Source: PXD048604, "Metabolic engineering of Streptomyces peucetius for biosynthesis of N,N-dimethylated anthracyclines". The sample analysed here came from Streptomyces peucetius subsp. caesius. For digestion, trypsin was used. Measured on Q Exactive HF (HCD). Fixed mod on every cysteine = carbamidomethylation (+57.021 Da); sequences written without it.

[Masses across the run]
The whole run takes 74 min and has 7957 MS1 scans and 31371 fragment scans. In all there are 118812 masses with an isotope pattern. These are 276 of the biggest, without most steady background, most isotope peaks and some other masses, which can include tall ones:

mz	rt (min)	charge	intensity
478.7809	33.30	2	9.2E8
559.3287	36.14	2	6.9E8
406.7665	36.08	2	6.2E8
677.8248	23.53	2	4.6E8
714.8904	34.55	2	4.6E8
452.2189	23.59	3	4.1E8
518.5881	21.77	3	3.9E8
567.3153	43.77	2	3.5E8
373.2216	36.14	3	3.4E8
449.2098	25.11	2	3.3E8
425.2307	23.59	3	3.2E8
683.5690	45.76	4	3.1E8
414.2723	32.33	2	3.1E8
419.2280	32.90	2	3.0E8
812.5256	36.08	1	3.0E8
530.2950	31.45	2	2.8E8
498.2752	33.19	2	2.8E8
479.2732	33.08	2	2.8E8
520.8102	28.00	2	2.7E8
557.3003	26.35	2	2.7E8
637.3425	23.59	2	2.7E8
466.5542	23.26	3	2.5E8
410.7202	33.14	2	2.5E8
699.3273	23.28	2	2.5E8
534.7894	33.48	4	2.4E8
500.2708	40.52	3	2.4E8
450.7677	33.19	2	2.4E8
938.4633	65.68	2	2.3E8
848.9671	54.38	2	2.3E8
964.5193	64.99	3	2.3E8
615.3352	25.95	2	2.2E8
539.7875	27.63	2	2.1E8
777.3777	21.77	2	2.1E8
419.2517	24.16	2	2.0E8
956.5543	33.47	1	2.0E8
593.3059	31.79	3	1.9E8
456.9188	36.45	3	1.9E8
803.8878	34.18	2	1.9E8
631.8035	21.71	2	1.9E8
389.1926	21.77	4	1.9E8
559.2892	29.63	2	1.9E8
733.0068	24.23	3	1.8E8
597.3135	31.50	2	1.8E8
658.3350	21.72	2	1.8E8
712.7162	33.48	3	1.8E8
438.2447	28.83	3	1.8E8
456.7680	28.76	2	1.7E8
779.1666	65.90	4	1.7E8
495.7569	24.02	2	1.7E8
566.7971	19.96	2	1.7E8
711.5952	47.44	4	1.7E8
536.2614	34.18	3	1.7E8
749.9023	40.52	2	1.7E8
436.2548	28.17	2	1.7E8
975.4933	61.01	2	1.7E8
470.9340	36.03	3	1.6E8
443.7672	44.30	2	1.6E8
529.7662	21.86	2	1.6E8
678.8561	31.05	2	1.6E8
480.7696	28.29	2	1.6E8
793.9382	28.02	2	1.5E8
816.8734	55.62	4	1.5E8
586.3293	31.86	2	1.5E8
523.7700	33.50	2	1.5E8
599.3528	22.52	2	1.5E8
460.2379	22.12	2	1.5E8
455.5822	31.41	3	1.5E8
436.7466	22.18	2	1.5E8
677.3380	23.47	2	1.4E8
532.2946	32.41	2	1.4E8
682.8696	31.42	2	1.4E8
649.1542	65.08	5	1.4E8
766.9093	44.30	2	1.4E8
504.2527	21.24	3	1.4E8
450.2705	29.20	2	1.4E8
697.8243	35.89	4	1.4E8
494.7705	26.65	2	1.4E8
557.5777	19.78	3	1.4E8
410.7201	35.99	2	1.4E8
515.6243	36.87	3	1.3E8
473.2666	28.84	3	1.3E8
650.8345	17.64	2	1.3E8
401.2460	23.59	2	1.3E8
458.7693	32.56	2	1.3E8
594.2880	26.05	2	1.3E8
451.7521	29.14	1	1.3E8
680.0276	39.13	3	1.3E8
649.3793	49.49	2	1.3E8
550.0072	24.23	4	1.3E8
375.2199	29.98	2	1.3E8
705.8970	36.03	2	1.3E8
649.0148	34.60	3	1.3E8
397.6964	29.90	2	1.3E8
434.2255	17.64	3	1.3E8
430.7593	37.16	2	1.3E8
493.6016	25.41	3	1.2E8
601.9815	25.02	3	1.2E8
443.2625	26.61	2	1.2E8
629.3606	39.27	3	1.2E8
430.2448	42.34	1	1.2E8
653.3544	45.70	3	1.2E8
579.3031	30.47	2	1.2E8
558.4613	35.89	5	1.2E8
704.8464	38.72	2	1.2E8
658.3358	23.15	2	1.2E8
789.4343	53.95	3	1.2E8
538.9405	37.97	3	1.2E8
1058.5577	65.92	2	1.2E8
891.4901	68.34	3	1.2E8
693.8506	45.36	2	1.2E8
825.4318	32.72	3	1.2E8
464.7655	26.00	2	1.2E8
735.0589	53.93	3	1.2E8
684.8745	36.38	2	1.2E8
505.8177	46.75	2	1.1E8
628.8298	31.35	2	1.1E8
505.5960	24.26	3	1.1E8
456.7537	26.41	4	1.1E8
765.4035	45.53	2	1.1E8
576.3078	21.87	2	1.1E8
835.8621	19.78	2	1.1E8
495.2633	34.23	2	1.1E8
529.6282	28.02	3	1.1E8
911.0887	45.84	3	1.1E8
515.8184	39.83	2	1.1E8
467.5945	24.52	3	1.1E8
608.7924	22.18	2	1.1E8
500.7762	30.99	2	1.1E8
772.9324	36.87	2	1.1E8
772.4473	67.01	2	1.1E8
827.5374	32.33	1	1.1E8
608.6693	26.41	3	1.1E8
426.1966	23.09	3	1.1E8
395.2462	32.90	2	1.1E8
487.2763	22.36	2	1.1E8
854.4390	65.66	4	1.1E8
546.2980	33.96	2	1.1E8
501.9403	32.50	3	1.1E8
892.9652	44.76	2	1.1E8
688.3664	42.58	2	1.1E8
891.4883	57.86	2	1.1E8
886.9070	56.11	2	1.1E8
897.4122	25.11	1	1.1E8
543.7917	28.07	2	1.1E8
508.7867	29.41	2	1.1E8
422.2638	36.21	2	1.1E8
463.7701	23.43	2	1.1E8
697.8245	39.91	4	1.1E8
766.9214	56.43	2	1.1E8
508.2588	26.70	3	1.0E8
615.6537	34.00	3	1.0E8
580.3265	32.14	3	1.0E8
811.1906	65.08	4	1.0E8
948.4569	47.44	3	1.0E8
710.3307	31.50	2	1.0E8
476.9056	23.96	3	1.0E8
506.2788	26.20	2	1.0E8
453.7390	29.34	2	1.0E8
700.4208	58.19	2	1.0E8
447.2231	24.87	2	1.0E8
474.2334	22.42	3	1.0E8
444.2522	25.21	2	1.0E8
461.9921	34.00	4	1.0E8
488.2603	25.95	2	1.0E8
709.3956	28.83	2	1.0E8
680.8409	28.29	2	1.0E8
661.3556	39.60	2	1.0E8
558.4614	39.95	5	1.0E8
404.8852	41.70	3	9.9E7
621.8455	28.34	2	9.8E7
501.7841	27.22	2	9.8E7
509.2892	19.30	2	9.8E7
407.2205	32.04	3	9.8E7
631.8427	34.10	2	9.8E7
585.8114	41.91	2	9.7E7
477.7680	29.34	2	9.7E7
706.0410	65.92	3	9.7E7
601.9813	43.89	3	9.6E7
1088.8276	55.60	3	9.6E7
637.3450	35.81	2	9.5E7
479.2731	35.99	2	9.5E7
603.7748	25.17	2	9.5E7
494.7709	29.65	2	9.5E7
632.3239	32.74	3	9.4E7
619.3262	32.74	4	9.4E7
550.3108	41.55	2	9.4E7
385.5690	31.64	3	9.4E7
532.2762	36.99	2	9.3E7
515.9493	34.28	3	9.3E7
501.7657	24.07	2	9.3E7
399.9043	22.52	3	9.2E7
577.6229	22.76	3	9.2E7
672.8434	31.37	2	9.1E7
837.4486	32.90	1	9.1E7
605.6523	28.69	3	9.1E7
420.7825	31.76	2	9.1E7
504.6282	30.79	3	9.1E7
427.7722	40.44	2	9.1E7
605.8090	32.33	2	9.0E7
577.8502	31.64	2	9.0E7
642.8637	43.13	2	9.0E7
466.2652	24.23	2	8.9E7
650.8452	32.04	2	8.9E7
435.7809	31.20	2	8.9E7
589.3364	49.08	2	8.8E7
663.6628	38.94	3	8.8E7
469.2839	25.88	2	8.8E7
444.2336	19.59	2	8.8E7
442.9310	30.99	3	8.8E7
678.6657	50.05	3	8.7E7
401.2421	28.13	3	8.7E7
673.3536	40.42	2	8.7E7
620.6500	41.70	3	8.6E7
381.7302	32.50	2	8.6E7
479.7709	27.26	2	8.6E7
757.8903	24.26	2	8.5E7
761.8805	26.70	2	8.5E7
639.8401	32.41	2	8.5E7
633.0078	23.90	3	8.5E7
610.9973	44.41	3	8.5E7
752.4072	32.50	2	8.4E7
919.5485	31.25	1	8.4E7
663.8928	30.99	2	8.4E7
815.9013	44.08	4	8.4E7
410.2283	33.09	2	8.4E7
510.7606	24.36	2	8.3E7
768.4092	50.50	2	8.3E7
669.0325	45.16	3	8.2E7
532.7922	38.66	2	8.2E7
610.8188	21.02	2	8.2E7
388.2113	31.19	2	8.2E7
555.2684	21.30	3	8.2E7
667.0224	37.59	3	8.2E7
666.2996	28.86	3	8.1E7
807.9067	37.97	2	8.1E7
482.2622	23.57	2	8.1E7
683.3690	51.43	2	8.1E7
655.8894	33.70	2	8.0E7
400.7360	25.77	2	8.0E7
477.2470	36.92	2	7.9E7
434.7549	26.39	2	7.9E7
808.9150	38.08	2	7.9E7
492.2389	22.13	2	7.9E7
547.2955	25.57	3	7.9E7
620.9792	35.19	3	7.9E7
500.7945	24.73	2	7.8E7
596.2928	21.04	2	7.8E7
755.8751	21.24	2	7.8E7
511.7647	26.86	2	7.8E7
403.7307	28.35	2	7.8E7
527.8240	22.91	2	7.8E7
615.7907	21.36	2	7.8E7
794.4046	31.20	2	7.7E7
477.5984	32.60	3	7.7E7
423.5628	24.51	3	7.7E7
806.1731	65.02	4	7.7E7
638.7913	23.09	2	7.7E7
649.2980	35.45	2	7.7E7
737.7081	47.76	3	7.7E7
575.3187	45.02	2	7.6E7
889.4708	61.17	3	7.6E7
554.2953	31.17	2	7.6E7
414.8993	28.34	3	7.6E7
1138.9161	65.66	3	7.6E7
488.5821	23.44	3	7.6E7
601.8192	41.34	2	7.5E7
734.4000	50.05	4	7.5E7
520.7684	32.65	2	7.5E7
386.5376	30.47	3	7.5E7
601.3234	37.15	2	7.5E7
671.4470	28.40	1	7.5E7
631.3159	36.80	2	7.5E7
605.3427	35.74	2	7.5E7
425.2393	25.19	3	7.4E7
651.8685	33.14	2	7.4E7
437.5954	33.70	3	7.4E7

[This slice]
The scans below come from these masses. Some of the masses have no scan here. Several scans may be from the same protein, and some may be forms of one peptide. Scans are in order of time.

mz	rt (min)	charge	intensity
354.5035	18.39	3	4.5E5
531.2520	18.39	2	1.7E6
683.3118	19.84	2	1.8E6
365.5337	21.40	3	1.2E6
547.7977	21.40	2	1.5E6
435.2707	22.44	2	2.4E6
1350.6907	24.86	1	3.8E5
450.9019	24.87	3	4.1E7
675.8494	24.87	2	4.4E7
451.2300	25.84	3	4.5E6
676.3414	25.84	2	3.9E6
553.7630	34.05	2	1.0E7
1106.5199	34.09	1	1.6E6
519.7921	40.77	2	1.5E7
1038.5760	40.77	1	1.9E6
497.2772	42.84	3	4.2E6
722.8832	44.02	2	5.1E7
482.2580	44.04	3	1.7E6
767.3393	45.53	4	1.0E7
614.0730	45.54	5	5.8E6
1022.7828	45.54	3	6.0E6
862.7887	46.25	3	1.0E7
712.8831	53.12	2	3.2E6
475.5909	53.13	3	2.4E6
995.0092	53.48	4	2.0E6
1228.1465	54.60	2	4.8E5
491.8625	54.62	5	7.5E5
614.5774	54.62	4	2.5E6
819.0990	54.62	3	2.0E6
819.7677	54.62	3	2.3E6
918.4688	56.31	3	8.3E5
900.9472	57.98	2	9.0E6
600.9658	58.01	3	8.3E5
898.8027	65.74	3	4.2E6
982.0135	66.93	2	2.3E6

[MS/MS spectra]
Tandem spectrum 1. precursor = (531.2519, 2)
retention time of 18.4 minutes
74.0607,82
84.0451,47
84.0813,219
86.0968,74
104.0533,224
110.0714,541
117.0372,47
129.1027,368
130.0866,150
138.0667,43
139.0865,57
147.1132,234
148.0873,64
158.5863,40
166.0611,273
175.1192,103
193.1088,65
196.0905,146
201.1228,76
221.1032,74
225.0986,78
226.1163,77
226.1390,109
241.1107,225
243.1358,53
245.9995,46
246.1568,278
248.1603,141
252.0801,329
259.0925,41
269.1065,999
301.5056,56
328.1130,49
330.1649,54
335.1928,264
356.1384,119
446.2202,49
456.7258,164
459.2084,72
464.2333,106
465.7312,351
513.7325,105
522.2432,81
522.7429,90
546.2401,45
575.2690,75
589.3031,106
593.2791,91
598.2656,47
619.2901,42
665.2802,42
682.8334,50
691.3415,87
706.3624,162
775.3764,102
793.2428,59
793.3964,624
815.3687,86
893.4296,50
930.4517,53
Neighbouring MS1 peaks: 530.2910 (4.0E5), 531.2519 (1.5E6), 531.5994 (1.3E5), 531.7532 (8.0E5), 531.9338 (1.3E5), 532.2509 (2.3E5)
Best candidate: MHSLEESTK (99%)
Protein: Ribose-5-phosphate isomerase B (OGH68_11975, A0ABY6I576)
Explained peaks: 147.11 -> y1; 248.16 -> y2; 335.19 -> y3; 464.23 -> y4; 593.28 -> y5; 706.36 -> y6; 793.40 -> y7; 930.45 -> y8; 465.73 -> y8++; 269.11 -> b2; 356.14 -> b3; 598.27 -> b5; 129.10 -> y1-H2O; 130.09 -> y1-NH3; 446.22 -> y4-H2O; 575.27 -> y5-H2O; 775.38 -> y7-H2O; 456.73 -> y8-H2O++; 241.11 -> a2; 522.24 -> prec-H2O++; 522.74 -> prec-NH3++; 201.12 -> internal SL; 225.10 -> internal HS; 243.14 -> internal LE; 259.09 -> internal EE; 330.16 -> internal SLE; 459.21 -> internal SLEE; 74.06 -> Imm-T; 84.05 -> Imm-E-H2O; 84.08 -> Imm-K-NH3; 86.10 -> Imm-L/I; 104.05 -> Imm-M; 110.07 -> Imm-H

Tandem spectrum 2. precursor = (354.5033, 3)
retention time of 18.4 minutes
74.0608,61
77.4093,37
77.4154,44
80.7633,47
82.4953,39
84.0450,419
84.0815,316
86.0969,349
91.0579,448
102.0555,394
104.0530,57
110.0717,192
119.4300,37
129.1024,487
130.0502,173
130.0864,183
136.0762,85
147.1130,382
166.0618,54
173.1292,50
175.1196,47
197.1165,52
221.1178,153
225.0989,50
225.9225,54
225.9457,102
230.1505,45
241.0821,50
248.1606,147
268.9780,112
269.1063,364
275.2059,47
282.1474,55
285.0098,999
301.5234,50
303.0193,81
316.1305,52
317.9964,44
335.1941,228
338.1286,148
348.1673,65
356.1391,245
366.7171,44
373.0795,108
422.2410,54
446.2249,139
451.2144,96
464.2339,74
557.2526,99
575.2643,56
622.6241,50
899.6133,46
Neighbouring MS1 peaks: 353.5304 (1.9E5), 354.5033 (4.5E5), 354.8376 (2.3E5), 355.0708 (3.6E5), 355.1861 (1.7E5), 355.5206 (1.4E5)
The same neutral mass as scan 1, at another charge and at about the same time. The peaks in common include scan 1's b2, b3, y1, y2, y3 and y4.
Best candidate: MHSLEESTK (99%)
Protein: Ribose-5-phosphate isomerase B (OGH68_11975, A0ABY6I576)
Explained peaks: 147.11 -> y1; 74.06 -> y1++; 248.16 -> y2; 335.19 -> y3; 464.23 -> y4; 269.11 -> b2; 356.14 -> b3; 129.10 -> y1-H2O; 130.09 -> y1-NH3; 230.15 -> y2-H2O; 446.22 -> y4-H2O; 575.26 -> y5-H2O; 338.13 -> b3-H2O; 451.21 -> b4-H2O; 84.05 -> Imm-E-H2O; 84.08 -> Imm-K-NH3; 86.10 -> Imm-L/I; 102.06 -> Imm-E; 104.05 -> Imm-M; 110.07 -> Imm-H

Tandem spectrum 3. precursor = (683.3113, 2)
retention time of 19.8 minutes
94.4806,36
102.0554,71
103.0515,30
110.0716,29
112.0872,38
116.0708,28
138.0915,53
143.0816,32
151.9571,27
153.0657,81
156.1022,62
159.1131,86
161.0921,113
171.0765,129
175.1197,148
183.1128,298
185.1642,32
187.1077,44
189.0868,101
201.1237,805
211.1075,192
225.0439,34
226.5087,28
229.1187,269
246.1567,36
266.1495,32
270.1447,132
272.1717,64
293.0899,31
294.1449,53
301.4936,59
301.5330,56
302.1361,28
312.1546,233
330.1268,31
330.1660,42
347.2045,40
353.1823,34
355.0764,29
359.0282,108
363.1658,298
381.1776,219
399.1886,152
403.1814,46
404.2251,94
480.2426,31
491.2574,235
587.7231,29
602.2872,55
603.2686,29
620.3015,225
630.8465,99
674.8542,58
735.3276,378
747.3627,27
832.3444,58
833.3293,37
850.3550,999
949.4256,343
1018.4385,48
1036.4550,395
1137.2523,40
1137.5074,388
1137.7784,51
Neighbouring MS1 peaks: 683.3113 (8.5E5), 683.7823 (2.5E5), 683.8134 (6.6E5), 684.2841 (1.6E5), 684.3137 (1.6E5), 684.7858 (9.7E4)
Best candidate: EVTSVDDESGTAR (99%)
Explained peaks: 175.12 -> y1; 246.16 -> y2; 347.20 -> y3; 404.23 -> y4; 491.26 -> y5; 620.30 -> y6; 735.33 -> y7; 850.36 -> y8; 949.43 -> y9; 1036.46 -> y10; 1137.51 -> y11; 229.12 -> b2; 330.17 -> b3; 602.29 -> y6-H2O; 603.27 -> y6-NH3; 832.34 -> y8-H2O; 833.33 -> y8-NH3; 1018.44 -> y10-H2O; 211.11 -> b2-H2O; 312.15 -> b3-H2O; 399.19 -> b4-H2O; 102.06 -> a1; 201.12 -> a2; 159.11 -> internal SV-CO; 161.09 -> internal TS-CO; 171.08 -> internal TS-H2O; 187.11 -> internal SV; 189.09 -> internal TS; 302.14 -> internal SVD; 403.18 -> internal TSVD; 112.09 -> Imm-R-NH3

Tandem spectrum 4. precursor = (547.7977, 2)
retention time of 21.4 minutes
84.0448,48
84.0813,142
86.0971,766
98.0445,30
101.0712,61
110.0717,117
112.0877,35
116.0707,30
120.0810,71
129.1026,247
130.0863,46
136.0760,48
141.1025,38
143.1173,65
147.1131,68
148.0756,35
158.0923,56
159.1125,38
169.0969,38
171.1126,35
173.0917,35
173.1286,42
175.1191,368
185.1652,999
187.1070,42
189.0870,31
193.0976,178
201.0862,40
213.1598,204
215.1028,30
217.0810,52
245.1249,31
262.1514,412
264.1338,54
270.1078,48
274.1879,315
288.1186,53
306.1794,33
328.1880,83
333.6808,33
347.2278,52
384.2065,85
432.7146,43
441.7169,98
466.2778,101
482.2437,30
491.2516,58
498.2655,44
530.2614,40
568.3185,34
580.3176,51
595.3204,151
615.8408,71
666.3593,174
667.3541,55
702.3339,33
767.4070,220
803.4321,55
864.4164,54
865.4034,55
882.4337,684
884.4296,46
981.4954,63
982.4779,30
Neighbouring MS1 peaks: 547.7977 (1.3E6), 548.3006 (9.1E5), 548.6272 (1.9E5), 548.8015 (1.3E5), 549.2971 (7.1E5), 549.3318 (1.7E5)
Best candidate: LVDTAEYKR (99%)
Protein: Glutamine-dependent NAD(+) synthetase (nadE, A0ABY6I461)
Explained peaks: 175.12 -> y1; 466.28 -> y3; 595.32 -> y4; 666.36 -> y5; 333.68 -> y5++; 767.41 -> y6; 384.21 -> y6++; 882.43 -> y7; 441.72 -> y7++; 981.50 -> y8; 491.25 -> y8++; 213.16 -> b2; 328.19 -> b3; 158.09 -> y1-NH3; 864.42 -> y7-H2O; 865.40 -> y7-NH3; 432.71 -> y7-H2O++; 482.24 -> y8-H2O++; 185.17 -> a2; 173.09 -> internal TA; 187.11 -> internal VD-CO; 189.09 -> internal DT-CO; 201.09 -> internal AE; 215.10 -> internal VD; 217.08 -> internal DT; 270.11 -> internal DTA-H2O; 288.12 -> internal DTA; 84.04 -> Imm-E-H2O; 84.08 -> Imm-K-NH3; 86.10 -> Imm-L/I; 112.09 -> Imm-R-NH3; 136.08 -> Imm-Y

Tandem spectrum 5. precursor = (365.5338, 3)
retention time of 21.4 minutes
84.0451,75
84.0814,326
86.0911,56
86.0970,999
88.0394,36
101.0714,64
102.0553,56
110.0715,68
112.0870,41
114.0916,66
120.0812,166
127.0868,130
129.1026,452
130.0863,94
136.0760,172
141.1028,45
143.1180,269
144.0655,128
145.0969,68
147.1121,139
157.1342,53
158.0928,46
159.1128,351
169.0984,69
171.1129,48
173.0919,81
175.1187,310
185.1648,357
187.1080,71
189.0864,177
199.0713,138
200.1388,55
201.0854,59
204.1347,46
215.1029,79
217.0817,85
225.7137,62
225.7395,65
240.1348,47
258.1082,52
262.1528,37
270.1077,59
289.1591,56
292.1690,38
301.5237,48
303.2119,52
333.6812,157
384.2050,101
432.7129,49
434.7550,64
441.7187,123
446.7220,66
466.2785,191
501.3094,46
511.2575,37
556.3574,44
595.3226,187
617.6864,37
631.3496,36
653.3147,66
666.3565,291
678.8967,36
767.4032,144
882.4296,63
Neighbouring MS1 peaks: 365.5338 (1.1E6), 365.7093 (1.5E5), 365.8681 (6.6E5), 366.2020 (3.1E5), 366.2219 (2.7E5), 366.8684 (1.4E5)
Same neutral mass as scan 4, in a different charge state and at about the same time. Recurring here: scan 4's y3, y4, y5, y5++, y6, y6++, y7 and y7++.
Best candidate: LVDTAEYKR (99%)
Protein: Glutamine-dependent NAD(+) synthetase (nadE, A0ABY6I461)
Explained peaks: 175.12 -> y1; 303.21 -> y2; 466.28 -> y3; 595.32 -> y4; 666.36 -> y5; 333.68 -> y5++; 767.40 -> y6; 384.21 -> y6++; 882.43 -> y7; 441.72 -> y7++; 158.09 -> y1-NH3; 289.16 -> y4-H2O++; 432.71 -> y7-H2O++; 185.16 -> a2; 145.10 -> internal TA-CO; 173.09 -> internal TA; 187.11 -> internal VD-CO; 189.09 -> internal DT-CO; 199.07 -> internal DT-H2O; 201.09 -> internal AE; 215.10 -> internal VD; 217.08 -> internal DT; 84.05 -> Imm-E-H2O; 84.08 -> Imm-K-NH3; 86.10 -> Imm-L/I; 88.04 -> Imm-D; 102.06 -> Imm-E; 112.09 -> Imm-R-NH3; 136.08 -> Imm-Y

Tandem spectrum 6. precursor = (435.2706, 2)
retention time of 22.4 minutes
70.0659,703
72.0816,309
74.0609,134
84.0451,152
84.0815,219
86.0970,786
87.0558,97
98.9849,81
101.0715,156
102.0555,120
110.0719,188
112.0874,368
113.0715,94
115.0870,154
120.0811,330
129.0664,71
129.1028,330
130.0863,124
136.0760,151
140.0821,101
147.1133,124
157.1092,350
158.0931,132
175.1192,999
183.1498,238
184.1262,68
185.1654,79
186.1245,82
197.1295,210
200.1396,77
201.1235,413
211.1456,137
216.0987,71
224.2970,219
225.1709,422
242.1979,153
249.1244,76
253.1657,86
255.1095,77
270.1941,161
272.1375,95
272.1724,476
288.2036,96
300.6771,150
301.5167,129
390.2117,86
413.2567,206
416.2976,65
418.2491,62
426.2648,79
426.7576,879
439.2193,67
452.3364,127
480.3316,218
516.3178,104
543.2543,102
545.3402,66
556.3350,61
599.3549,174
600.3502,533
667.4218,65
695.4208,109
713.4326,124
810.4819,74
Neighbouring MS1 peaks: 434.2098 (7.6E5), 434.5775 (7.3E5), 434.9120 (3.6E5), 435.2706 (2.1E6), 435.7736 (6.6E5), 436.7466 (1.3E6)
Best candidate: RLPITNR (80%)
Protein: Glutamine-dependent NAD(+) synthetase (nadE, A0ABY6I461), if the peptide is right
Explained peaks: 175.12 -> y1; 390.21 -> y3; 600.35 -> y5; 300.68 -> y5++; 713.43 -> y6; 270.19 -> b2; 480.33 -> b4; 695.42 -> b6; 157.11 -> y1-H2O; 158.09 -> y1-NH3; 272.14 -> y2-NH3; 253.17 -> b2-NH3; 242.20 -> a2; 452.34 -> a4; 426.26 -> prec-H2O++; 426.76 -> prec-NH3++; 183.15 -> internal LP-CO; 211.15 -> internal LP; 216.10 -> internal TN; 70.07 -> Imm-P; 74.06 -> Imm-T; 86.10 -> Imm-L/I; 87.06 -> Imm-N; 112.09 -> Imm-R-NH3

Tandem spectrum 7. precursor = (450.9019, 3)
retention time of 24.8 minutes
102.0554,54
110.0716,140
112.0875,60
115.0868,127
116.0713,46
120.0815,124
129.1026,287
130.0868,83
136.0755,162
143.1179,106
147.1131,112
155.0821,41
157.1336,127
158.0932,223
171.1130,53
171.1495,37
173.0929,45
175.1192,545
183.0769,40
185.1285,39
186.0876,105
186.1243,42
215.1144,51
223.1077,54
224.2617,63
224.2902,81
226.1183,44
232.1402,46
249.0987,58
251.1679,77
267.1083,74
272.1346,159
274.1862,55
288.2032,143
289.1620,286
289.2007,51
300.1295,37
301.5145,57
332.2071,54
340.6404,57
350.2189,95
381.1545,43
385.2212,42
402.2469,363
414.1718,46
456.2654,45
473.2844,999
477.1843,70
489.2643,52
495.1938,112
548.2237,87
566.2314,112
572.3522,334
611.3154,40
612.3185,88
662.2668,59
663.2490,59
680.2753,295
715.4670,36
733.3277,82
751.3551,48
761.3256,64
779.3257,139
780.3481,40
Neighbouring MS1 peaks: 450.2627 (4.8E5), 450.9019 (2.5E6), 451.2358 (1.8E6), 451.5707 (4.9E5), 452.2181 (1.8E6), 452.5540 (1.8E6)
Best candidate: EHNNANVVAIGGR (99%)
Protein: Ribose-5-phosphate isomerase B (OGH68_11975, A0ABY6I576)
Explained peaks: 175.12 -> y1; 232.14 -> y2; 289.16 -> y3; 402.25 -> y4; 473.28 -> y5; 572.35 -> y6; 267.11 -> b2; 381.15 -> b3; 495.19 -> b4; 566.23 -> b5; 680.28 -> b6; 340.64 -> b6++; 158.09 -> y1-NH3; 215.11 -> y2-NH3; 272.13 -> y3-NH3; 385.22 -> y4-NH3; 249.10 -> b2-H2O; 477.18 -> b4-H2O; 548.22 -> b5-H2O; 662.27 -> b6-H2O; 663.25 -> b6-NH3; 761.33 -> b7-H2O; 102.06 -> a1; 143.12 -> internal VA-CO; 157.13 -> internal AI-CO; 171.11 -> internal VA; 185.13 -> internal AI; 186.09 -> internal NA; 300.13 -> internal NNA; 414.17 -> internal NNAN; 110.07 -> Imm-H; 112.09 -> Imm-R-NH3

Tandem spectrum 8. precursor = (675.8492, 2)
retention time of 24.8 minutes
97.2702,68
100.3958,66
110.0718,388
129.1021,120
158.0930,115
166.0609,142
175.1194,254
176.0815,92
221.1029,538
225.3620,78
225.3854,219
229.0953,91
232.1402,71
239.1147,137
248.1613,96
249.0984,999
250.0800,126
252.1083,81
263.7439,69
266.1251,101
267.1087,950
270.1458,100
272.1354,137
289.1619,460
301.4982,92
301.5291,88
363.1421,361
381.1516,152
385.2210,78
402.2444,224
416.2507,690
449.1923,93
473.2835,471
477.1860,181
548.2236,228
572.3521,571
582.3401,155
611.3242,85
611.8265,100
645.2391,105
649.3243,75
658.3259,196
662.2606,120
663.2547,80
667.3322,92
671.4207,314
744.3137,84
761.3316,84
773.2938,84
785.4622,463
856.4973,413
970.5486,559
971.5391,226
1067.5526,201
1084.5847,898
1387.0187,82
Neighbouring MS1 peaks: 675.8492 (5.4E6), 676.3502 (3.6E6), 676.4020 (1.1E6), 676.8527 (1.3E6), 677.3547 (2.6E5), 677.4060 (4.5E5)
Same neutral mass as scan 7, at another charge and at about the same time. The peaks in common include scan 7's b2, b3, y1, y2, y3, y4, y5 and y6.
Best candidate: EHNNANVVAIGGR (99%)
Protein: Ribose-5-phosphate isomerase B (OGH68_11975, A0ABY6I576)
Explained peaks: 175.12 -> y1; 232.14 -> y2; 289.16 -> y3; 402.24 -> y4; 473.28 -> y5; 572.35 -> y6; 671.42 -> y7; 785.46 -> y8; 856.50 -> y9; 970.55 -> y10; 1084.58 -> y11; 611.32 -> y12++; 267.11 -> b2; 381.15 -> b3; 158.09 -> y1-NH3; 272.14 -> y3-NH3; 385.22 -> y4-NH3; 1067.55 -> y11-NH3; 249.10 -> b2-H2O; 363.14 -> b3-H2O; 477.19 -> b4-H2O; 548.22 -> b5-H2O; 662.26 -> b6-H2O; 663.25 -> b6-NH3; 761.33 -> b7-H2O; 239.11 -> a2; 667.33 -> prec-NH3++; 229.10 -> internal NN; 252.11 -> internal HN; 110.07 -> Imm-H; 611.83 -> y12++ iso1

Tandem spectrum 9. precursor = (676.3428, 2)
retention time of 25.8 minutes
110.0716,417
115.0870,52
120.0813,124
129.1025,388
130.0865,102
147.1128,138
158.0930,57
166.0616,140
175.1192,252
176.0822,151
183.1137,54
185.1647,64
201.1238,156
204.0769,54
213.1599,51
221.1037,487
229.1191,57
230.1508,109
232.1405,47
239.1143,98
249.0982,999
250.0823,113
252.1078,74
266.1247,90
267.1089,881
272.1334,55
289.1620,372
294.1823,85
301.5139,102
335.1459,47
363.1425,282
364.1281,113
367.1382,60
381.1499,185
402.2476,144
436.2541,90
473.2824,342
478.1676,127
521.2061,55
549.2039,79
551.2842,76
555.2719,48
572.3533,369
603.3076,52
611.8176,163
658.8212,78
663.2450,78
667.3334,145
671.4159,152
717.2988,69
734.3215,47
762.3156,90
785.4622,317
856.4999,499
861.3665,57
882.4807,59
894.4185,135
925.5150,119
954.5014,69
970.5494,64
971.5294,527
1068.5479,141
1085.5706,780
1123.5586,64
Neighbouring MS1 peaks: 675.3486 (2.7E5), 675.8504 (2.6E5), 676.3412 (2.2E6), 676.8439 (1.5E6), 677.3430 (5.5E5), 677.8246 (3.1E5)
Compared with scan 7, this peptide measures about 0.99 Da heavier. Shared peaks include that scan's b2, b3, y1, y2, y3, y4, y5 and y6.
Best candidate: EHNN[Deamidated]ANVVAIGGR (99%)
Protein: Ribose-5-phosphate isomerase B (OGH68_11975, A0ABY6I576)
Explained peaks: 175.12 -> y1; 232.14 -> y2; 289.16 -> y3; 402.25 -> y4; 473.28 -> y5; 572.35 -> y6; 671.42 -> y7; 785.46 -> y8; 856.50 -> y9; 971.53 -> y10; 1085.57 -> y11; 611.82 -> y12++; 267.11 -> b2; 381.15 -> b3; 158.09 -> y1-NH3; 272.13 -> y3-NH3; 954.50 -> y10-NH3; 1068.55 -> y11-NH3; 603.31 -> y12-NH3++; 249.10 -> b2-H2O; 363.14 -> b3-H2O; 364.13 -> b3-NH3; 478.17 -> b4-H2O; 549.20 -> b5-H2O; 663.25 -> b6-H2O; 762.32 -> b7-H2O; 239.11 -> a2; 667.33 -> prec-H2O++; 252.11 -> internal HN; 367.14 -> internal HNN[Deamidated]; 110.07 -> Imm-H

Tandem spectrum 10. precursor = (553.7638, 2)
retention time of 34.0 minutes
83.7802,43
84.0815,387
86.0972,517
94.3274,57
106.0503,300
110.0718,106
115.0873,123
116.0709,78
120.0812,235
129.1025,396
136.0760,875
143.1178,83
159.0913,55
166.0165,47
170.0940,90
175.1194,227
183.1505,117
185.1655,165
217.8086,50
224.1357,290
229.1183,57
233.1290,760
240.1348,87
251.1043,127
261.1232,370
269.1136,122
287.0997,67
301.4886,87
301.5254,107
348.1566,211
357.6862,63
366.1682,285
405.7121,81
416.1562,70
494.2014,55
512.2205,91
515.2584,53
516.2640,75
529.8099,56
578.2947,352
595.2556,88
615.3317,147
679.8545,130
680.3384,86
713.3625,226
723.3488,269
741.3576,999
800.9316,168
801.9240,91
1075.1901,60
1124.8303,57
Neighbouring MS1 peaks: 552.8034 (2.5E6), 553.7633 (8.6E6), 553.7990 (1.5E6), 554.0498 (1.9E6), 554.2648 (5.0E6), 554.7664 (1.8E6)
Best candidate: KTGSGFYPYS (90%)
Explained peaks: 106.05 -> y1; 269.11 -> y2; 366.17 -> y3; 578.29 -> b6; 741.36 -> b7; 251.10 -> y2-H2O; 348.16 -> y3-H2O; 723.35 -> b7-H2O; 713.36 -> a7; 84.08 -> Imm-K-NH3; 120.08 -> Imm-F; 136.08 -> Imm-Y

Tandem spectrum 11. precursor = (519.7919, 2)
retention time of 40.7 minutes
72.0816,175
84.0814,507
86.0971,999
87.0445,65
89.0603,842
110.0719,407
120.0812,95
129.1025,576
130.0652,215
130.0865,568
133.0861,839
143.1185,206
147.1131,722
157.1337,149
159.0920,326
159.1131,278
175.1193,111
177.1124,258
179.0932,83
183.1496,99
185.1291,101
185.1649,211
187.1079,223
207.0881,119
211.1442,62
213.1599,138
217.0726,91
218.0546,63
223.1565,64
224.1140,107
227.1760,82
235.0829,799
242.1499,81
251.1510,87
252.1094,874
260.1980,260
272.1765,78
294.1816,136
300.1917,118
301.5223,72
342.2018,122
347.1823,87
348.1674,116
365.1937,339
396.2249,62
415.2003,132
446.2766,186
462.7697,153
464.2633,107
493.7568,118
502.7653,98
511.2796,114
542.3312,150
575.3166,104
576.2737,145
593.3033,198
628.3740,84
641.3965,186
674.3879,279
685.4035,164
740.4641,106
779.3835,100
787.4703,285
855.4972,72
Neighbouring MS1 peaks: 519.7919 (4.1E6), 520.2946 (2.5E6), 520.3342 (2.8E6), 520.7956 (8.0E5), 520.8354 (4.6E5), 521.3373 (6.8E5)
Best candidate: NHLVEWLK (99%)
Protein: Ribose-5-phosphate isomerase B (OGH68_11975, A0ABY6I576)
Explained peaks: 147.11 -> y1; 260.20 -> y2; 446.28 -> y3; 575.32 -> y4; 674.39 -> y5; 787.47 -> y6; 462.77 -> y7++; 252.11 -> b2; 365.19 -> b3; 464.26 -> b4; 593.30 -> b5; 779.38 -> b6; 129.10 -> y1-H2O; 130.09 -> y1-NH3; 235.08 -> b2-NH3; 347.18 -> b3-H2O; 348.17 -> b3-NH3; 576.27 -> b5-NH3; 224.11 -> a2; 511.28 -> prec-NH3++; 185.16 -> internal LV-CO; 213.16 -> internal LV; 223.16 -> internal HL-CO; 251.15 -> internal HL; 342.20 -> internal LVE; 415.20 -> internal VEW; 72.08 -> Imm-V; 84.08 -> Imm-K-NH3; 86.10 -> Imm-L/I; 110.07 -> Imm-H; 159.09 -> Imm-W

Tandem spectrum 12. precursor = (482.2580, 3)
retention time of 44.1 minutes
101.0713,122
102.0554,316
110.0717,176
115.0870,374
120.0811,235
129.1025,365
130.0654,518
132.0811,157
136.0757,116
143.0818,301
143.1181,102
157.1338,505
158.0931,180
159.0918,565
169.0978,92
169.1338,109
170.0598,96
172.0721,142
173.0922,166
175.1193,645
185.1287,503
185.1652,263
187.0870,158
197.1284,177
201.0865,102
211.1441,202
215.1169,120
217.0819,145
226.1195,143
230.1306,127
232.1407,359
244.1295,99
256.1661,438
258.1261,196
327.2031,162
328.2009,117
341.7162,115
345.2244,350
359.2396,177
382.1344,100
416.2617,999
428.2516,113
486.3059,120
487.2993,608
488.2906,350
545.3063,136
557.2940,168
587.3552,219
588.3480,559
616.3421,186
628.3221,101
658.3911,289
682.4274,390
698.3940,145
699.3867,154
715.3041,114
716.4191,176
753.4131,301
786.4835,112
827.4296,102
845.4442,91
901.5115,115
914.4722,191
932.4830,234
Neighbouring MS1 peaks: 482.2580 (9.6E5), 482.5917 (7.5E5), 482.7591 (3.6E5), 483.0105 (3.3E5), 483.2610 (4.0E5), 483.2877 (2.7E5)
Best candidate: AALAWSEQTAALGR (99%)
Protein: Ribose-5-phosphate isomerase B (OGH68_11975, A0ABY6I576)
Explained peaks: 175.12 -> y1; 232.14 -> y2; 345.22 -> y3; 416.26 -> y4; 487.30 -> y5; 588.35 -> y6; 845.44 -> y8; 932.48 -> y9; 143.08 -> b2; 256.17 -> b3; 327.20 -> b4; 158.09 -> y1-NH3; 215.12 -> y2-NH3; 328.20 -> y3-NH3; 698.39 -> y7-H2O; 914.47 -> y9-H2O; 115.09 -> a2; 157.13 -> internal AL-CO; 173.09 -> internal TA; 185.13 -> internal AL; 217.08 -> internal SE; 226.12 -> internal TAA-H2O; 230.13 -> internal AW-CO; 244.13 -> internal TAA; 258.13 -> internal AW; 101.07 -> Imm-Q; 102.06 -> Imm-E; 159.09 -> Imm-W
Likely interfering peptide: KALDEAEGNVDKAVEALR [z=4] - 359.24 -> y3; 428.25 -> b4; 557.29 -> b5; 587.36 -> y5; 658.39 -> y6; 786.48 -> y7; 901.51 -> y8

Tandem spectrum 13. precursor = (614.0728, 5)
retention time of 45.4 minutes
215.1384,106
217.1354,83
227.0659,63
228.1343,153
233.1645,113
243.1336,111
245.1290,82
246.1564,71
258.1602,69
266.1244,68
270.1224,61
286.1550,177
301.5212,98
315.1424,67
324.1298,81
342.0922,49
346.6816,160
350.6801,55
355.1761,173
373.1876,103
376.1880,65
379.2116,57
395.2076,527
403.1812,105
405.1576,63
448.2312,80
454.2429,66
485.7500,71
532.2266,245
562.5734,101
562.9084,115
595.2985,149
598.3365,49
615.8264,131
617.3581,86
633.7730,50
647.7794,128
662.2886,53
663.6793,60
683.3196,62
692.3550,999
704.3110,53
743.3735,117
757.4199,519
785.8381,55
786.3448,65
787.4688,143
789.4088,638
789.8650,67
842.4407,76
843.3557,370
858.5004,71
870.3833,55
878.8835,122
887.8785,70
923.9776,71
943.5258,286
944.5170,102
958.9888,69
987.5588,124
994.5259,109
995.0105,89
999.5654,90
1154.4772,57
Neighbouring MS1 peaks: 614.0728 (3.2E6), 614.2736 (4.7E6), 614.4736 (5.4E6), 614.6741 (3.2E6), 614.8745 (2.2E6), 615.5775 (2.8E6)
Best candidate: AHGHEPVDCGPHIYDAQDDYPPFCLR (99%)
Protein: Ribose-5-phosphate isomerase B (OGH68_11975, A0ABY6I576)
Explained peaks: 448.23 -> y3; 595.30 -> y4; 692.36 -> y5; 346.68 -> y5++; 789.41 -> y6; 395.21 -> y6++; 266.12 -> b3; 403.18 -> b4; 532.23 -> b5; 315.14 -> b6++; 647.78 -> b12++; 704.31 -> b13++; 785.84 -> b14++; 843.36 -> b15++; 562.57 -> b15+++; 878.88 -> b16++; 217.14 -> internal PF-CO; 245.13 -> internal PF; 324.13 -> internal GHE; 405.16 -> internal PFC; 562.91 -> b15+++ iso1; 786.34 -> b14++ iso1

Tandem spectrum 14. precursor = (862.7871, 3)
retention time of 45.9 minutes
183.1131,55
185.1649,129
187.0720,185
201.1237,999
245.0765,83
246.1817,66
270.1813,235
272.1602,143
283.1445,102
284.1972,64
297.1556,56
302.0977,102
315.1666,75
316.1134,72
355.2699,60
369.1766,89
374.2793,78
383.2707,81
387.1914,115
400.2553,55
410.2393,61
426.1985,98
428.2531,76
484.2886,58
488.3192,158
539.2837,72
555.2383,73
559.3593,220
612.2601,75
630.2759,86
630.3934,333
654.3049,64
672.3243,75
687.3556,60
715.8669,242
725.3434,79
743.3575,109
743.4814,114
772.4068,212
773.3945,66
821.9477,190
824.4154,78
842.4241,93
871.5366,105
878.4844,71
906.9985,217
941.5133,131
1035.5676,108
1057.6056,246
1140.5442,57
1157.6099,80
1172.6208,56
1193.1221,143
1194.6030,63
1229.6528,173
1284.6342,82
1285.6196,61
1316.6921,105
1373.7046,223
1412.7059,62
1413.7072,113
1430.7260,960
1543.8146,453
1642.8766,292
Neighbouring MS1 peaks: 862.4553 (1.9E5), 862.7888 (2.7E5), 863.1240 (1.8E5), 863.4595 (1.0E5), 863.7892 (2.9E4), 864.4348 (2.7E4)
Best candidate: TAADESSLGIVIGGSGNGEQIAANKVK (90%)
Protein: Ribose-5-phosphate isomerase B (OGH68_11975, A0ABY6I576)
Explained peaks: 246.18 -> y2; 374.28 -> y3; 488.32 -> y4; 559.36 -> y5; 630.39 -> y6; 743.48 -> y7; 871.54 -> y8; 1057.61 -> y10; 1157.61 -> b12; 1412.71 -> y15-NH3

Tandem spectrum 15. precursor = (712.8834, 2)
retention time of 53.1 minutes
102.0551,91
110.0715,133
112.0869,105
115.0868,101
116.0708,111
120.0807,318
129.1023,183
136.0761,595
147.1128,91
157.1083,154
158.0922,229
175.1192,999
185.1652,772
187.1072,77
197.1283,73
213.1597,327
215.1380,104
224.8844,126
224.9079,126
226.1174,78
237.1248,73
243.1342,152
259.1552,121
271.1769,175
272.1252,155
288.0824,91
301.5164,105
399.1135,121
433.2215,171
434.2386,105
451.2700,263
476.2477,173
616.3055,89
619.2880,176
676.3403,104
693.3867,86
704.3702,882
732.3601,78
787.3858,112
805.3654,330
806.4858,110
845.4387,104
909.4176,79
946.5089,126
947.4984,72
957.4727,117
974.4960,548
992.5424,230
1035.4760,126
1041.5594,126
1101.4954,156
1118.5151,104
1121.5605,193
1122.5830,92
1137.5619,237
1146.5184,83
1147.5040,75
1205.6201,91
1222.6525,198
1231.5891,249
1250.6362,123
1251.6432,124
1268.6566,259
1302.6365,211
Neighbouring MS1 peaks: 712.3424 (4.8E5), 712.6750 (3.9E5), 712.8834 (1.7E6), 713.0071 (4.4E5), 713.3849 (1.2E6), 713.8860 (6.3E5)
Best candidate: RFEGELLEYLR (99%)
Explained peaks: 175.12 -> y1; 451.27 -> y3; 693.39 -> y5; 806.49 -> y6; 992.54 -> y8; 1268.66 -> y10; 433.22 -> b3; 619.29 -> b5; 732.36 -> b6; 845.44 -> b7; 974.50 -> b8; 1137.56 -> b9; 1250.64 -> b10; 157.11 -> y1-H2O; 158.09 -> y1-NH3; 271.18 -> y2-NH3; 434.24 -> y3-NH3; 1251.64 -> y10-NH3; 957.47 -> b8-NH3; 1222.65 -> a10; 704.37 -> prec-NH3++; 215.14 -> internal EL-CO; 243.13 -> internal EL; 102.06 -> Imm-E; 112.09 -> Imm-R-NH3; 120.08 -> Imm-F; 136.08 -> Imm-Y

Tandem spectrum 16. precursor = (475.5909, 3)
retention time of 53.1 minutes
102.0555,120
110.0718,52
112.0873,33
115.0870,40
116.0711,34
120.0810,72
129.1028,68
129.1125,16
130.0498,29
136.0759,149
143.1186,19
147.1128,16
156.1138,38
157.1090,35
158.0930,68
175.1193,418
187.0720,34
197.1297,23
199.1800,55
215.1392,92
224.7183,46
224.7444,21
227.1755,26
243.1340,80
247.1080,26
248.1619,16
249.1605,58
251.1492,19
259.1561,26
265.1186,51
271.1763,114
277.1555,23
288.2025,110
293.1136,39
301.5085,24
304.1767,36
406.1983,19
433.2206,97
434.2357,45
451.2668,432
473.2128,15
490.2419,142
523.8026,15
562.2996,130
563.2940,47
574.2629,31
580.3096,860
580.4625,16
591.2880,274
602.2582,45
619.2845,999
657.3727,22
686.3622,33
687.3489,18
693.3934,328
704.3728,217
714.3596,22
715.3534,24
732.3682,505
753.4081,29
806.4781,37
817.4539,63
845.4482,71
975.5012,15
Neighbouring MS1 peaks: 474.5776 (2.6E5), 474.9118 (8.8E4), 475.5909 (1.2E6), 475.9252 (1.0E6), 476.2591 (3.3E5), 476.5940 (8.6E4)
Same neutral mass as scan 15, in a different charge state and at about the same time. The peaks in common include that scan's b3, b5, b6, b7, y1, y3, y5 and y6.
Best candidate: RFEGELLEYLR (99%)
Explained peaks: 175.12 -> y1; 288.20 -> y2; 451.27 -> y3; 580.31 -> y4; 693.39 -> y5; 806.48 -> y6; 304.18 -> b2; 433.22 -> b3; 490.24 -> b4; 619.28 -> b5; 732.37 -> b6; 845.45 -> b7; 157.11 -> y1-H2O; 158.09 -> y1-NH3; 271.18 -> y2-NH3; 434.24 -> y3-NH3; 562.30 -> y4-H2O; 473.21 -> b4-NH3; 602.26 -> b5-NH3; 714.36 -> b6-H2O; 129.11 -> a1; 591.29 -> a5; 704.37 -> a6; 817.45 -> a7; 187.07 -> internal EG; 199.18 -> internal LL-CO; 215.14 -> internal EL-CO; 227.18 -> internal LL; 243.13 -> internal EL; 249.16 -> internal YL-CO; 265.12 -> internal EY-CO; 277.16 -> internal YL; 293.11 -> internal EY; 406.20 -> internal LEY; 102.06 -> Imm-E; 112.09 -> Imm-R-NH3; 120.08 -> Imm-F; 136.08 -> Imm-Y

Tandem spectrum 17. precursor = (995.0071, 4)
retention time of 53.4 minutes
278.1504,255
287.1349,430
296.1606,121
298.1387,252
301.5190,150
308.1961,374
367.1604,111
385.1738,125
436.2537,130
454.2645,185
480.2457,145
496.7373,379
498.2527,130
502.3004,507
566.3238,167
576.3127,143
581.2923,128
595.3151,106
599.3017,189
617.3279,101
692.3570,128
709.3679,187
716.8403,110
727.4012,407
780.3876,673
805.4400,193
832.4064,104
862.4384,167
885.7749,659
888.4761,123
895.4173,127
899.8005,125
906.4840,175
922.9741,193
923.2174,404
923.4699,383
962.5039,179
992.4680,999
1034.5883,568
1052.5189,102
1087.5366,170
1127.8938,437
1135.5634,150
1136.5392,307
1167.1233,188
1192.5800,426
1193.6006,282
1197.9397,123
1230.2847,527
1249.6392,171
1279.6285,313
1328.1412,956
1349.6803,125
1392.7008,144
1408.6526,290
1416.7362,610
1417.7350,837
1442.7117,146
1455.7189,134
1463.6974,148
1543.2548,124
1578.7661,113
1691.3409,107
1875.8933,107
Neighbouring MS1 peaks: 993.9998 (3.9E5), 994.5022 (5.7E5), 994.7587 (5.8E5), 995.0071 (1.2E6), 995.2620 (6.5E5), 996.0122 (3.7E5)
Best candidate: GQTPPIPEASITKPPSAELRPGQVDTDSLPDYDVLDR isolated at M+2 (50%); alternatively GQ[Deamidated]TPPIPEASITKPPSAELRPGQVDTDSLPDYDVLDR isolated at M+1 (40%)
Protein: Glutamine-dependent NAD(+) synthetase (nadE, A0ABY6I461)
Explained peaks for the leading candidate: 502.30 -> y4; 617.33 -> y5; 780.39 -> y6; 895.42 -> y7; 992.47 -> y8; 496.74 -> y8++; 1192.58 -> y10; 1408.65 -> y12; 1087.54 -> y19++; 1279.63 -> y23++; 1328.14 -> y24++; 885.77 -> y24+++; 1442.71 -> y26++; 1052.52 -> y29+++; 1691.34 -> y31++; 1127.89 -> y31+++; 1197.94 -> y33+++; 1230.28 -> y34+++; 922.97 -> y34++++; 287.13 -> b3; 367.16 -> b4-NH3; 576.31 -> b6-H2O; 278.15 -> internal TPP-H2O; 296.16 -> internal TPP; 298.14 -> internal PEA; 308.20 -> internal PPI; 385.17 -> internal PEAS; 498.25 -> internal PEASI; 599.30 -> internal PEASIT; 923.22 -> y34++++ iso1; 923.47 -> y34++++ iso2

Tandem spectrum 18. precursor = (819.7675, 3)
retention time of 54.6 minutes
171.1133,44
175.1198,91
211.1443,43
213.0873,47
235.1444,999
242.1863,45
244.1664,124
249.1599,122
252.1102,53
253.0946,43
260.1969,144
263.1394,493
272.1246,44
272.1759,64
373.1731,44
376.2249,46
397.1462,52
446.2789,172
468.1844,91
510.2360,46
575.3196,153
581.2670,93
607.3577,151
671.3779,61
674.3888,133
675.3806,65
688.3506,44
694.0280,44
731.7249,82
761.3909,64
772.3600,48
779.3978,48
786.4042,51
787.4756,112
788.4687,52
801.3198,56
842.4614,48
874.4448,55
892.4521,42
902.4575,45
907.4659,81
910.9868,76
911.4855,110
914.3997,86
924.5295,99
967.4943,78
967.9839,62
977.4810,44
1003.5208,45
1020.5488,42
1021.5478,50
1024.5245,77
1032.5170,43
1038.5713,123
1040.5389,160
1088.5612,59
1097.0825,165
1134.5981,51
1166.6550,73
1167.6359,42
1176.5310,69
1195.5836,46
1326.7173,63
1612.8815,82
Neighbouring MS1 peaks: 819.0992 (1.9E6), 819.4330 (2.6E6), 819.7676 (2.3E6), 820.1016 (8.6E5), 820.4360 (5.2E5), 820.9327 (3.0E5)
Best candidate: VYLGSDHAGFELKNHLVEWLK isolated at M+2 (99%)
Protein: Ribose-5-phosphate isomerase B (OGH68_11975, A0ABY6I576)
Explained peaks: 260.20 -> y2; 446.28 -> y3; 575.32 -> y4; 674.39 -> y5; 787.48 -> y6; 924.53 -> y7; 1038.57 -> y8; 1166.66 -> y9; 1612.88 -> y13; 842.46 -> y14++; 910.99 -> y15++; 1040.54 -> y18++; 694.03 -> y18+++; 1097.08 -> y19++; 731.72 -> y19+++; 263.14 -> b2; 376.22 -> b3; 772.36 -> b7; 1176.53 -> b11; 242.19 -> y2-H2O; 1020.55 -> y8-H2O; 1021.55 -> y8-NH3; 1003.52 -> y17-NH3++; 1088.56 -> y19-NH3++; 235.14 -> a2; 171.11 -> internal LG; 252.11 -> internal NH; 253.09 -> internal DH; 373.17 -> internal LGSD; 397.15 -> internal GSDH; 911.49 -> y15++ iso1

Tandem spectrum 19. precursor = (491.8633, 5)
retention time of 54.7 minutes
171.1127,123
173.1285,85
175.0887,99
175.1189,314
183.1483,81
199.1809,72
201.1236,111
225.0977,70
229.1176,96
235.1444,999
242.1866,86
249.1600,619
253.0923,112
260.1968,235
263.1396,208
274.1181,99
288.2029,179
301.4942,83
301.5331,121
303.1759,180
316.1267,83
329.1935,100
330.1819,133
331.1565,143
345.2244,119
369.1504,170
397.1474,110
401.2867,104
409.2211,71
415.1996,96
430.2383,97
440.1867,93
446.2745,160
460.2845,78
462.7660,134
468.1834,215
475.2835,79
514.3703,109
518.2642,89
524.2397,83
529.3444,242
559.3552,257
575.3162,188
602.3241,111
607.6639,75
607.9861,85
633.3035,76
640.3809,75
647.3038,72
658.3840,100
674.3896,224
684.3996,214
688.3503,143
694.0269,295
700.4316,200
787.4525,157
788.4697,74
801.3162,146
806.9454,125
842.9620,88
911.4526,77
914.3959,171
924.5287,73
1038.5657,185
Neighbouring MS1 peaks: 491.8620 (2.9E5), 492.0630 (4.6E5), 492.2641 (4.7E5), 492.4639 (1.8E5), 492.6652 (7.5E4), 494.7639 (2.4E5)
Relative to scan 11, this peptide measures about 1416.71 Da heavier. Recurring here: that scan's y2, y3, y4, y5 and y7++.
Best candidate: VYLGSDHAGFELKNHLVEWLK (99%)
Protein: Ribose-5-phosphate isomerase B (OGH68_11975, A0ABY6I576)
Explained peaks: 260.20 -> y2; 446.27 -> y3; 575.32 -> y4; 674.39 -> y5; 924.53 -> y7; 462.77 -> y7++; 1038.57 -> y8; 640.38 -> y10++; 806.95 -> y13++; 607.66 -> y15+++; 694.03 -> y18+++; 263.14 -> b2; 524.24 -> b10++; 242.19 -> y2-H2O; 235.14 -> a2; 397.15 -> internal GSDH; 415.20 -> internal VEW

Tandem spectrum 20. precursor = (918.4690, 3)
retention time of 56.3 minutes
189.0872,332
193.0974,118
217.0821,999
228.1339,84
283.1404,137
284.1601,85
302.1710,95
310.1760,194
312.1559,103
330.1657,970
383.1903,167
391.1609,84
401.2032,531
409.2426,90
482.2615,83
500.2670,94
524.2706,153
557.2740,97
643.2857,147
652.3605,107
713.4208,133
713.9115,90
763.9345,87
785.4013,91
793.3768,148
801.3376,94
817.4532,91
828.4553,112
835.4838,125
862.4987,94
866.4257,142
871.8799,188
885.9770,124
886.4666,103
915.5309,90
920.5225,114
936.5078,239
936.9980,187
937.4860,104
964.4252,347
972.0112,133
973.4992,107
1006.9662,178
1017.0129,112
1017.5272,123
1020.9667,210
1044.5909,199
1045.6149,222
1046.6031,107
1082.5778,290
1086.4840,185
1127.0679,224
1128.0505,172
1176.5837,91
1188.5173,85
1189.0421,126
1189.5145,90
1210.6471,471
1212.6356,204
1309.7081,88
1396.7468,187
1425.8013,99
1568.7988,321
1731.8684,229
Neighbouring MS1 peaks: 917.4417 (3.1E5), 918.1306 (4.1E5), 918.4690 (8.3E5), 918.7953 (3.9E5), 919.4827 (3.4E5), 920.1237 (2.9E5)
Best candidate: SELAVGYSTLYGDSVGAYGPIKDVYK isolated at M+1 (99%)
Protein: Glutamine-dependent NAD(+) synthetase (nadE, A0ABY6I461)
Explained peaks: 310.18 -> y2; 409.24 -> y3; 524.27 -> y4; 652.36 -> y5; 862.50 -> y7; 1082.58 -> y9; 1210.65 -> y11; 1309.71 -> y12; 1396.75 -> y13; 1568.80 -> y15; 1731.87 -> y16; 866.43 -> y16++; 973.50 -> y18++; 1017.01 -> y19++; 1127.07 -> y21++; 1176.58 -> y22++; 217.08 -> b2; 330.17 -> b3; 401.20 -> b4; 500.27 -> b5; 312.16 -> b3-H2O; 383.19 -> b4-H2O; 482.26 -> b5-H2O; 189.09 -> a2; 302.17 -> a3; 228.13 -> internal AVG

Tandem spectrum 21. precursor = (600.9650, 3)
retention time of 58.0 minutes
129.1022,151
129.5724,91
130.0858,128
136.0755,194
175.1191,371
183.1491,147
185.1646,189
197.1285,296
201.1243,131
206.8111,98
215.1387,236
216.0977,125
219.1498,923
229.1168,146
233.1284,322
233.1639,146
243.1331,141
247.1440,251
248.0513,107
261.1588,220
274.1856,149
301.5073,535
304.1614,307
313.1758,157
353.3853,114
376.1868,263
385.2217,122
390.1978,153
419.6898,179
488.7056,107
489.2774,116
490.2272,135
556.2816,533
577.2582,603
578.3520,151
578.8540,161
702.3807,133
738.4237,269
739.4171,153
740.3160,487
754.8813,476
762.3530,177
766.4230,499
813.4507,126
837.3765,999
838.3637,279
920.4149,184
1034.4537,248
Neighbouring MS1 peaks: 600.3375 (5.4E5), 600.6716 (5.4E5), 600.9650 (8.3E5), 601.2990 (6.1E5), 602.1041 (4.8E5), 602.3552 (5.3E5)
Best candidate: FVEIFLNTPYSGEER (99%)
Protein: Ribose-5-phosphate isomerase B (OGH68_11975, A0ABY6I576)
Explained peaks: 175.12 -> y1; 304.16 -> y2; 490.23 -> y4; 577.26 -> y5; 740.32 -> y6; 837.38 -> y7; 247.14 -> b2; 376.19 -> b3; 489.28 -> b4; 920.41 -> y8-H2O; 1034.45 -> y9-H2O; 219.15 -> a2; 201.12 -> internal VE-CO; 215.14 -> internal EI-CO; 216.10 -> internal NT; 229.12 -> internal VE; 233.16 -> internal IF-CO; 243.13 -> internal EI; 261.16 -> internal IF; 136.08 -> Imm-Y

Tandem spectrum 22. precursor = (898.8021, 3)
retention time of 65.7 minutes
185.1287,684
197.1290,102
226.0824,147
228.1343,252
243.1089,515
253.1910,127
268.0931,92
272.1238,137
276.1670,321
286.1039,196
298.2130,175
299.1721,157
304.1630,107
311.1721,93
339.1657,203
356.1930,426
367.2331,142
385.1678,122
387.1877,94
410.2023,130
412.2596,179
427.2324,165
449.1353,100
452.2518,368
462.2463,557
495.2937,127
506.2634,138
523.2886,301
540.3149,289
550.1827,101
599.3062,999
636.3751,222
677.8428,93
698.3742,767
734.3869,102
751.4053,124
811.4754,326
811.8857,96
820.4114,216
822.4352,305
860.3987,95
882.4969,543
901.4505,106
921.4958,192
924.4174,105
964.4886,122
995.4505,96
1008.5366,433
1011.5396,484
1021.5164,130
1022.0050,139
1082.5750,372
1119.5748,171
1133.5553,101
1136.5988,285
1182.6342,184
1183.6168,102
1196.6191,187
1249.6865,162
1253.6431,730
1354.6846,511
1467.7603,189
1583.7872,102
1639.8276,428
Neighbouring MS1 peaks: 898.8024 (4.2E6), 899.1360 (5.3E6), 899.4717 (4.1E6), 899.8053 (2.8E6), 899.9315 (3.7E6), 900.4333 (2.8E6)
Best candidate: LALNQIDSTVGDLTGNAEAIVHWTR (99%)
Protein: Glutamine-dependent NAD(+) synthetase (nadE, A0ABY6I461)
Explained peaks: 276.17 -> y2; 462.25 -> y3; 599.31 -> y4; 698.37 -> y5; 882.50 -> y7; 1011.54 -> y8; 1082.58 -> y9; 1196.62 -> y10; 1253.64 -> y11; 1354.68 -> y12; 677.84 -> y12++; 1467.76 -> y13; 734.39 -> y13++; 1639.83 -> y15; 820.41 -> y15++; 185.13 -> b2; 298.21 -> b3; 412.26 -> b4; 540.31 -> b5; 1133.56 -> y21-NH3++; 523.29 -> b5-NH3; 636.38 -> b6-NH3; 751.41 -> b7-NH3; 228.13 -> internal LN; 243.11 -> internal NQ; 272.12 -> internal VGD; 299.17 -> internal ALN; 356.19 -> internal LNQ; 387.19 -> internal GDLT; 427.23 -> internal ALNQ

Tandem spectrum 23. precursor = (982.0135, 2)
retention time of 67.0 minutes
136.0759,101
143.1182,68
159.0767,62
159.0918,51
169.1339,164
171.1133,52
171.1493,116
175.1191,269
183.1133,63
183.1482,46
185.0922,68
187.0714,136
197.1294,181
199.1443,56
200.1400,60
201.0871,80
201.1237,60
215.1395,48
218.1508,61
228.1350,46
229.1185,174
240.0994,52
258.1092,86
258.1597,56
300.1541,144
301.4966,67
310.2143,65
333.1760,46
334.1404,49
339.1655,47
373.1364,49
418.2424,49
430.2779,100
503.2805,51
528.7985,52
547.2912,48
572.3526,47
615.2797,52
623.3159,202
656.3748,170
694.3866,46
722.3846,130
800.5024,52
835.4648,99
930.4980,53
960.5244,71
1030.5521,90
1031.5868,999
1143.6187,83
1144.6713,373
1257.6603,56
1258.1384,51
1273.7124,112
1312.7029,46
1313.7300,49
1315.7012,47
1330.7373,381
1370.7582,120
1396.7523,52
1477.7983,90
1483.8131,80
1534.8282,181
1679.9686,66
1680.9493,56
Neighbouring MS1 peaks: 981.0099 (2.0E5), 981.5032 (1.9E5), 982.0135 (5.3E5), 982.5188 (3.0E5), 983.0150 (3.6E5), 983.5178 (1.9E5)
Best candidate: LDAEGFGELPVIVGYLDR (99%)
Protein: Glutamine-dependent NAD(+) synthetase (nadE, A0ABY6I461)
Explained peaks: 175.12 -> y1; 623.32 -> y5; 722.38 -> y6; 835.46 -> y7; 1031.59 -> y9; 1144.67 -> y10; 1273.71 -> y11; 1330.74 -> y12; 1477.80 -> y13; 1534.83 -> y14; 229.12 -> b2; 300.15 -> b3; 615.28 -> b6-H2O; 201.12 -> a2; 159.08 -> internal DA-CO; 169.13 -> internal PV-CO; 187.07 -> internal DA; 197.13 -> internal PV; 201.09 -> internal AE; 240.10 -> internal AEG-H2O; 258.11 -> internal AEG; 310.21 -> internal LPV; 334.14 -> internal EGF; 373.14 -> internal DAEG; 136.08 -> Imm-Y

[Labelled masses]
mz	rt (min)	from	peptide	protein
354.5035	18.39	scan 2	MHSLEESTK	Ribose-5-phosphate isomerase B (A0ABY6I576)
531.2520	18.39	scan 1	MHSLEESTK	Ribose-5-phosphate isomerase B (A0ABY6I576)
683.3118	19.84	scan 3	EVTSVDDESGTAR	-
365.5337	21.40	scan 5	LVDTAEYKR	nadE
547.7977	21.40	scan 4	LVDTAEYKR	nadE
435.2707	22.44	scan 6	RLPITNR (uncertain)	nadE, if the peptide is right
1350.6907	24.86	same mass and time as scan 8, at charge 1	EHNNANVVAIGGR	Ribose-5-phosphate isomerase B (A0ABY6I576)
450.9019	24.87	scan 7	EHNNANVVAIGGR	Ribose-5-phosphate isomerase B (A0ABY6I576)
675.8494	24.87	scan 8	EHNNANVVAIGGR	Ribose-5-phosphate isomerase B (A0ABY6I576)
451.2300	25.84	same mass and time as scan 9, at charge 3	EHNN[Deamidated]ANVVAIGGR	Ribose-5-phosphate isomerase B (A0ABY6I576)
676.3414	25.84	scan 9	EHNN[Deamidated]ANVVAIGGR	Ribose-5-phosphate isomerase B (A0ABY6I576)
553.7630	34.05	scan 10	KTGSGFYPYS	-
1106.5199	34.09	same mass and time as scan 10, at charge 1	KTGSGFYPYS	-
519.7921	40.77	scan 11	NHLVEWLK	Ribose-5-phosphate isomerase B (A0ABY6I576)
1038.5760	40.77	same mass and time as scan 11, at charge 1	NHLVEWLK	Ribose-5-phosphate isomerase B (A0ABY6I576)
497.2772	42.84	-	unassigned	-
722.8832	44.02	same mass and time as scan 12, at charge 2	AALAWSEQTAALGR	Ribose-5-phosphate isomerase B (A0ABY6I576)
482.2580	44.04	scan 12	AALAWSEQTAALGR	Ribose-5-phosphate isomerase B (A0ABY6I576)
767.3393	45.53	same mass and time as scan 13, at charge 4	AHGHEPVDCGPHIYDAQDDYPPFCLR	Ribose-5-phosphate isomerase B (A0ABY6I576)
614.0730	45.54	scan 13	AHGHEPVDCGPHIYDAQDDYPPFCLR	Ribose-5-phosphate isomerase B (A0ABY6I576)
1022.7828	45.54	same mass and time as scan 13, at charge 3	AHGHEPVDCGPHIYDAQDDYPPFCLR	Ribose-5-phosphate isomerase B (A0ABY6I576)
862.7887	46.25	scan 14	TAADESSLGIVIGGSGNGEQIAANKVK	Ribose-5-phosphate isomerase B (A0ABY6I576)
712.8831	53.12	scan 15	RFEGELLEYLR	-
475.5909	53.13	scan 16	RFEGELLEYLR	-
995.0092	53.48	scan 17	GQTPPIPEASITKPPSAELRPGQVDTDSLPDYDVLDR isolated at M+2 (uncertain)	nadE
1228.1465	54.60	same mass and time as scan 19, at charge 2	VYLGSDHAGFELKNHLVEWLK	Ribose-5-phosphate isomerase B (A0ABY6I576)
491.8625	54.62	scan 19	VYLGSDHAGFELKNHLVEWLK	Ribose-5-phosphate isomerase B (A0ABY6I576)
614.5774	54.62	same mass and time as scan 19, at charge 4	VYLGSDHAGFELKNHLVEWLK	Ribose-5-phosphate isomerase B (A0ABY6I576)
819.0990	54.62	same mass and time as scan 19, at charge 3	VYLGSDHAGFELKNHLVEWLK	Ribose-5-phosphate isomerase B (A0ABY6I576)
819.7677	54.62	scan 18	VYLGSDHAGFELKNHLVEWLK isolated at M+2	Ribose-5-phosphate isomerase B (A0ABY6I576)
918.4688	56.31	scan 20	SELAVGYSTLYGDSVGAYGPIKDVYK isolated at M+1	nadE
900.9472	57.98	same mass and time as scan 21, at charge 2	FVEIFLNTPYSGEER	Ribose-5-phosphate isomerase B (A0ABY6I576)
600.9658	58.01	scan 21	FVEIFLNTPYSGEER	Ribose-5-phosphate isomerase B (A0ABY6I576)
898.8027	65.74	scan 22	LALNQIDSTVGDLTGNAEAIVHWTR	nadE
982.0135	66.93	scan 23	LDAEGFGELPVIVGYLDR	nadE

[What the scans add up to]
- Scans 1, 2, 7, 8, 9, 11, 12, 13, 14, 18, 19 and 21: 8 peptides of Ribose-5-phosphate isomerase B (OGH68_11975, A0ABY6I576). These scans cover residues 3-49, 54-80 and 84-134 of its 162 residues.
- Scans 4, 5, 17, 20, 22 and 23: 5 peptides of Glutamine-dependent NAD(+) synthetase (nadE, A0ABY6I461). These scans cover residues 6-30, 76-93, 436-461, 479-515 and 546-554 of its 588 residues. Scan 6 may belong here too.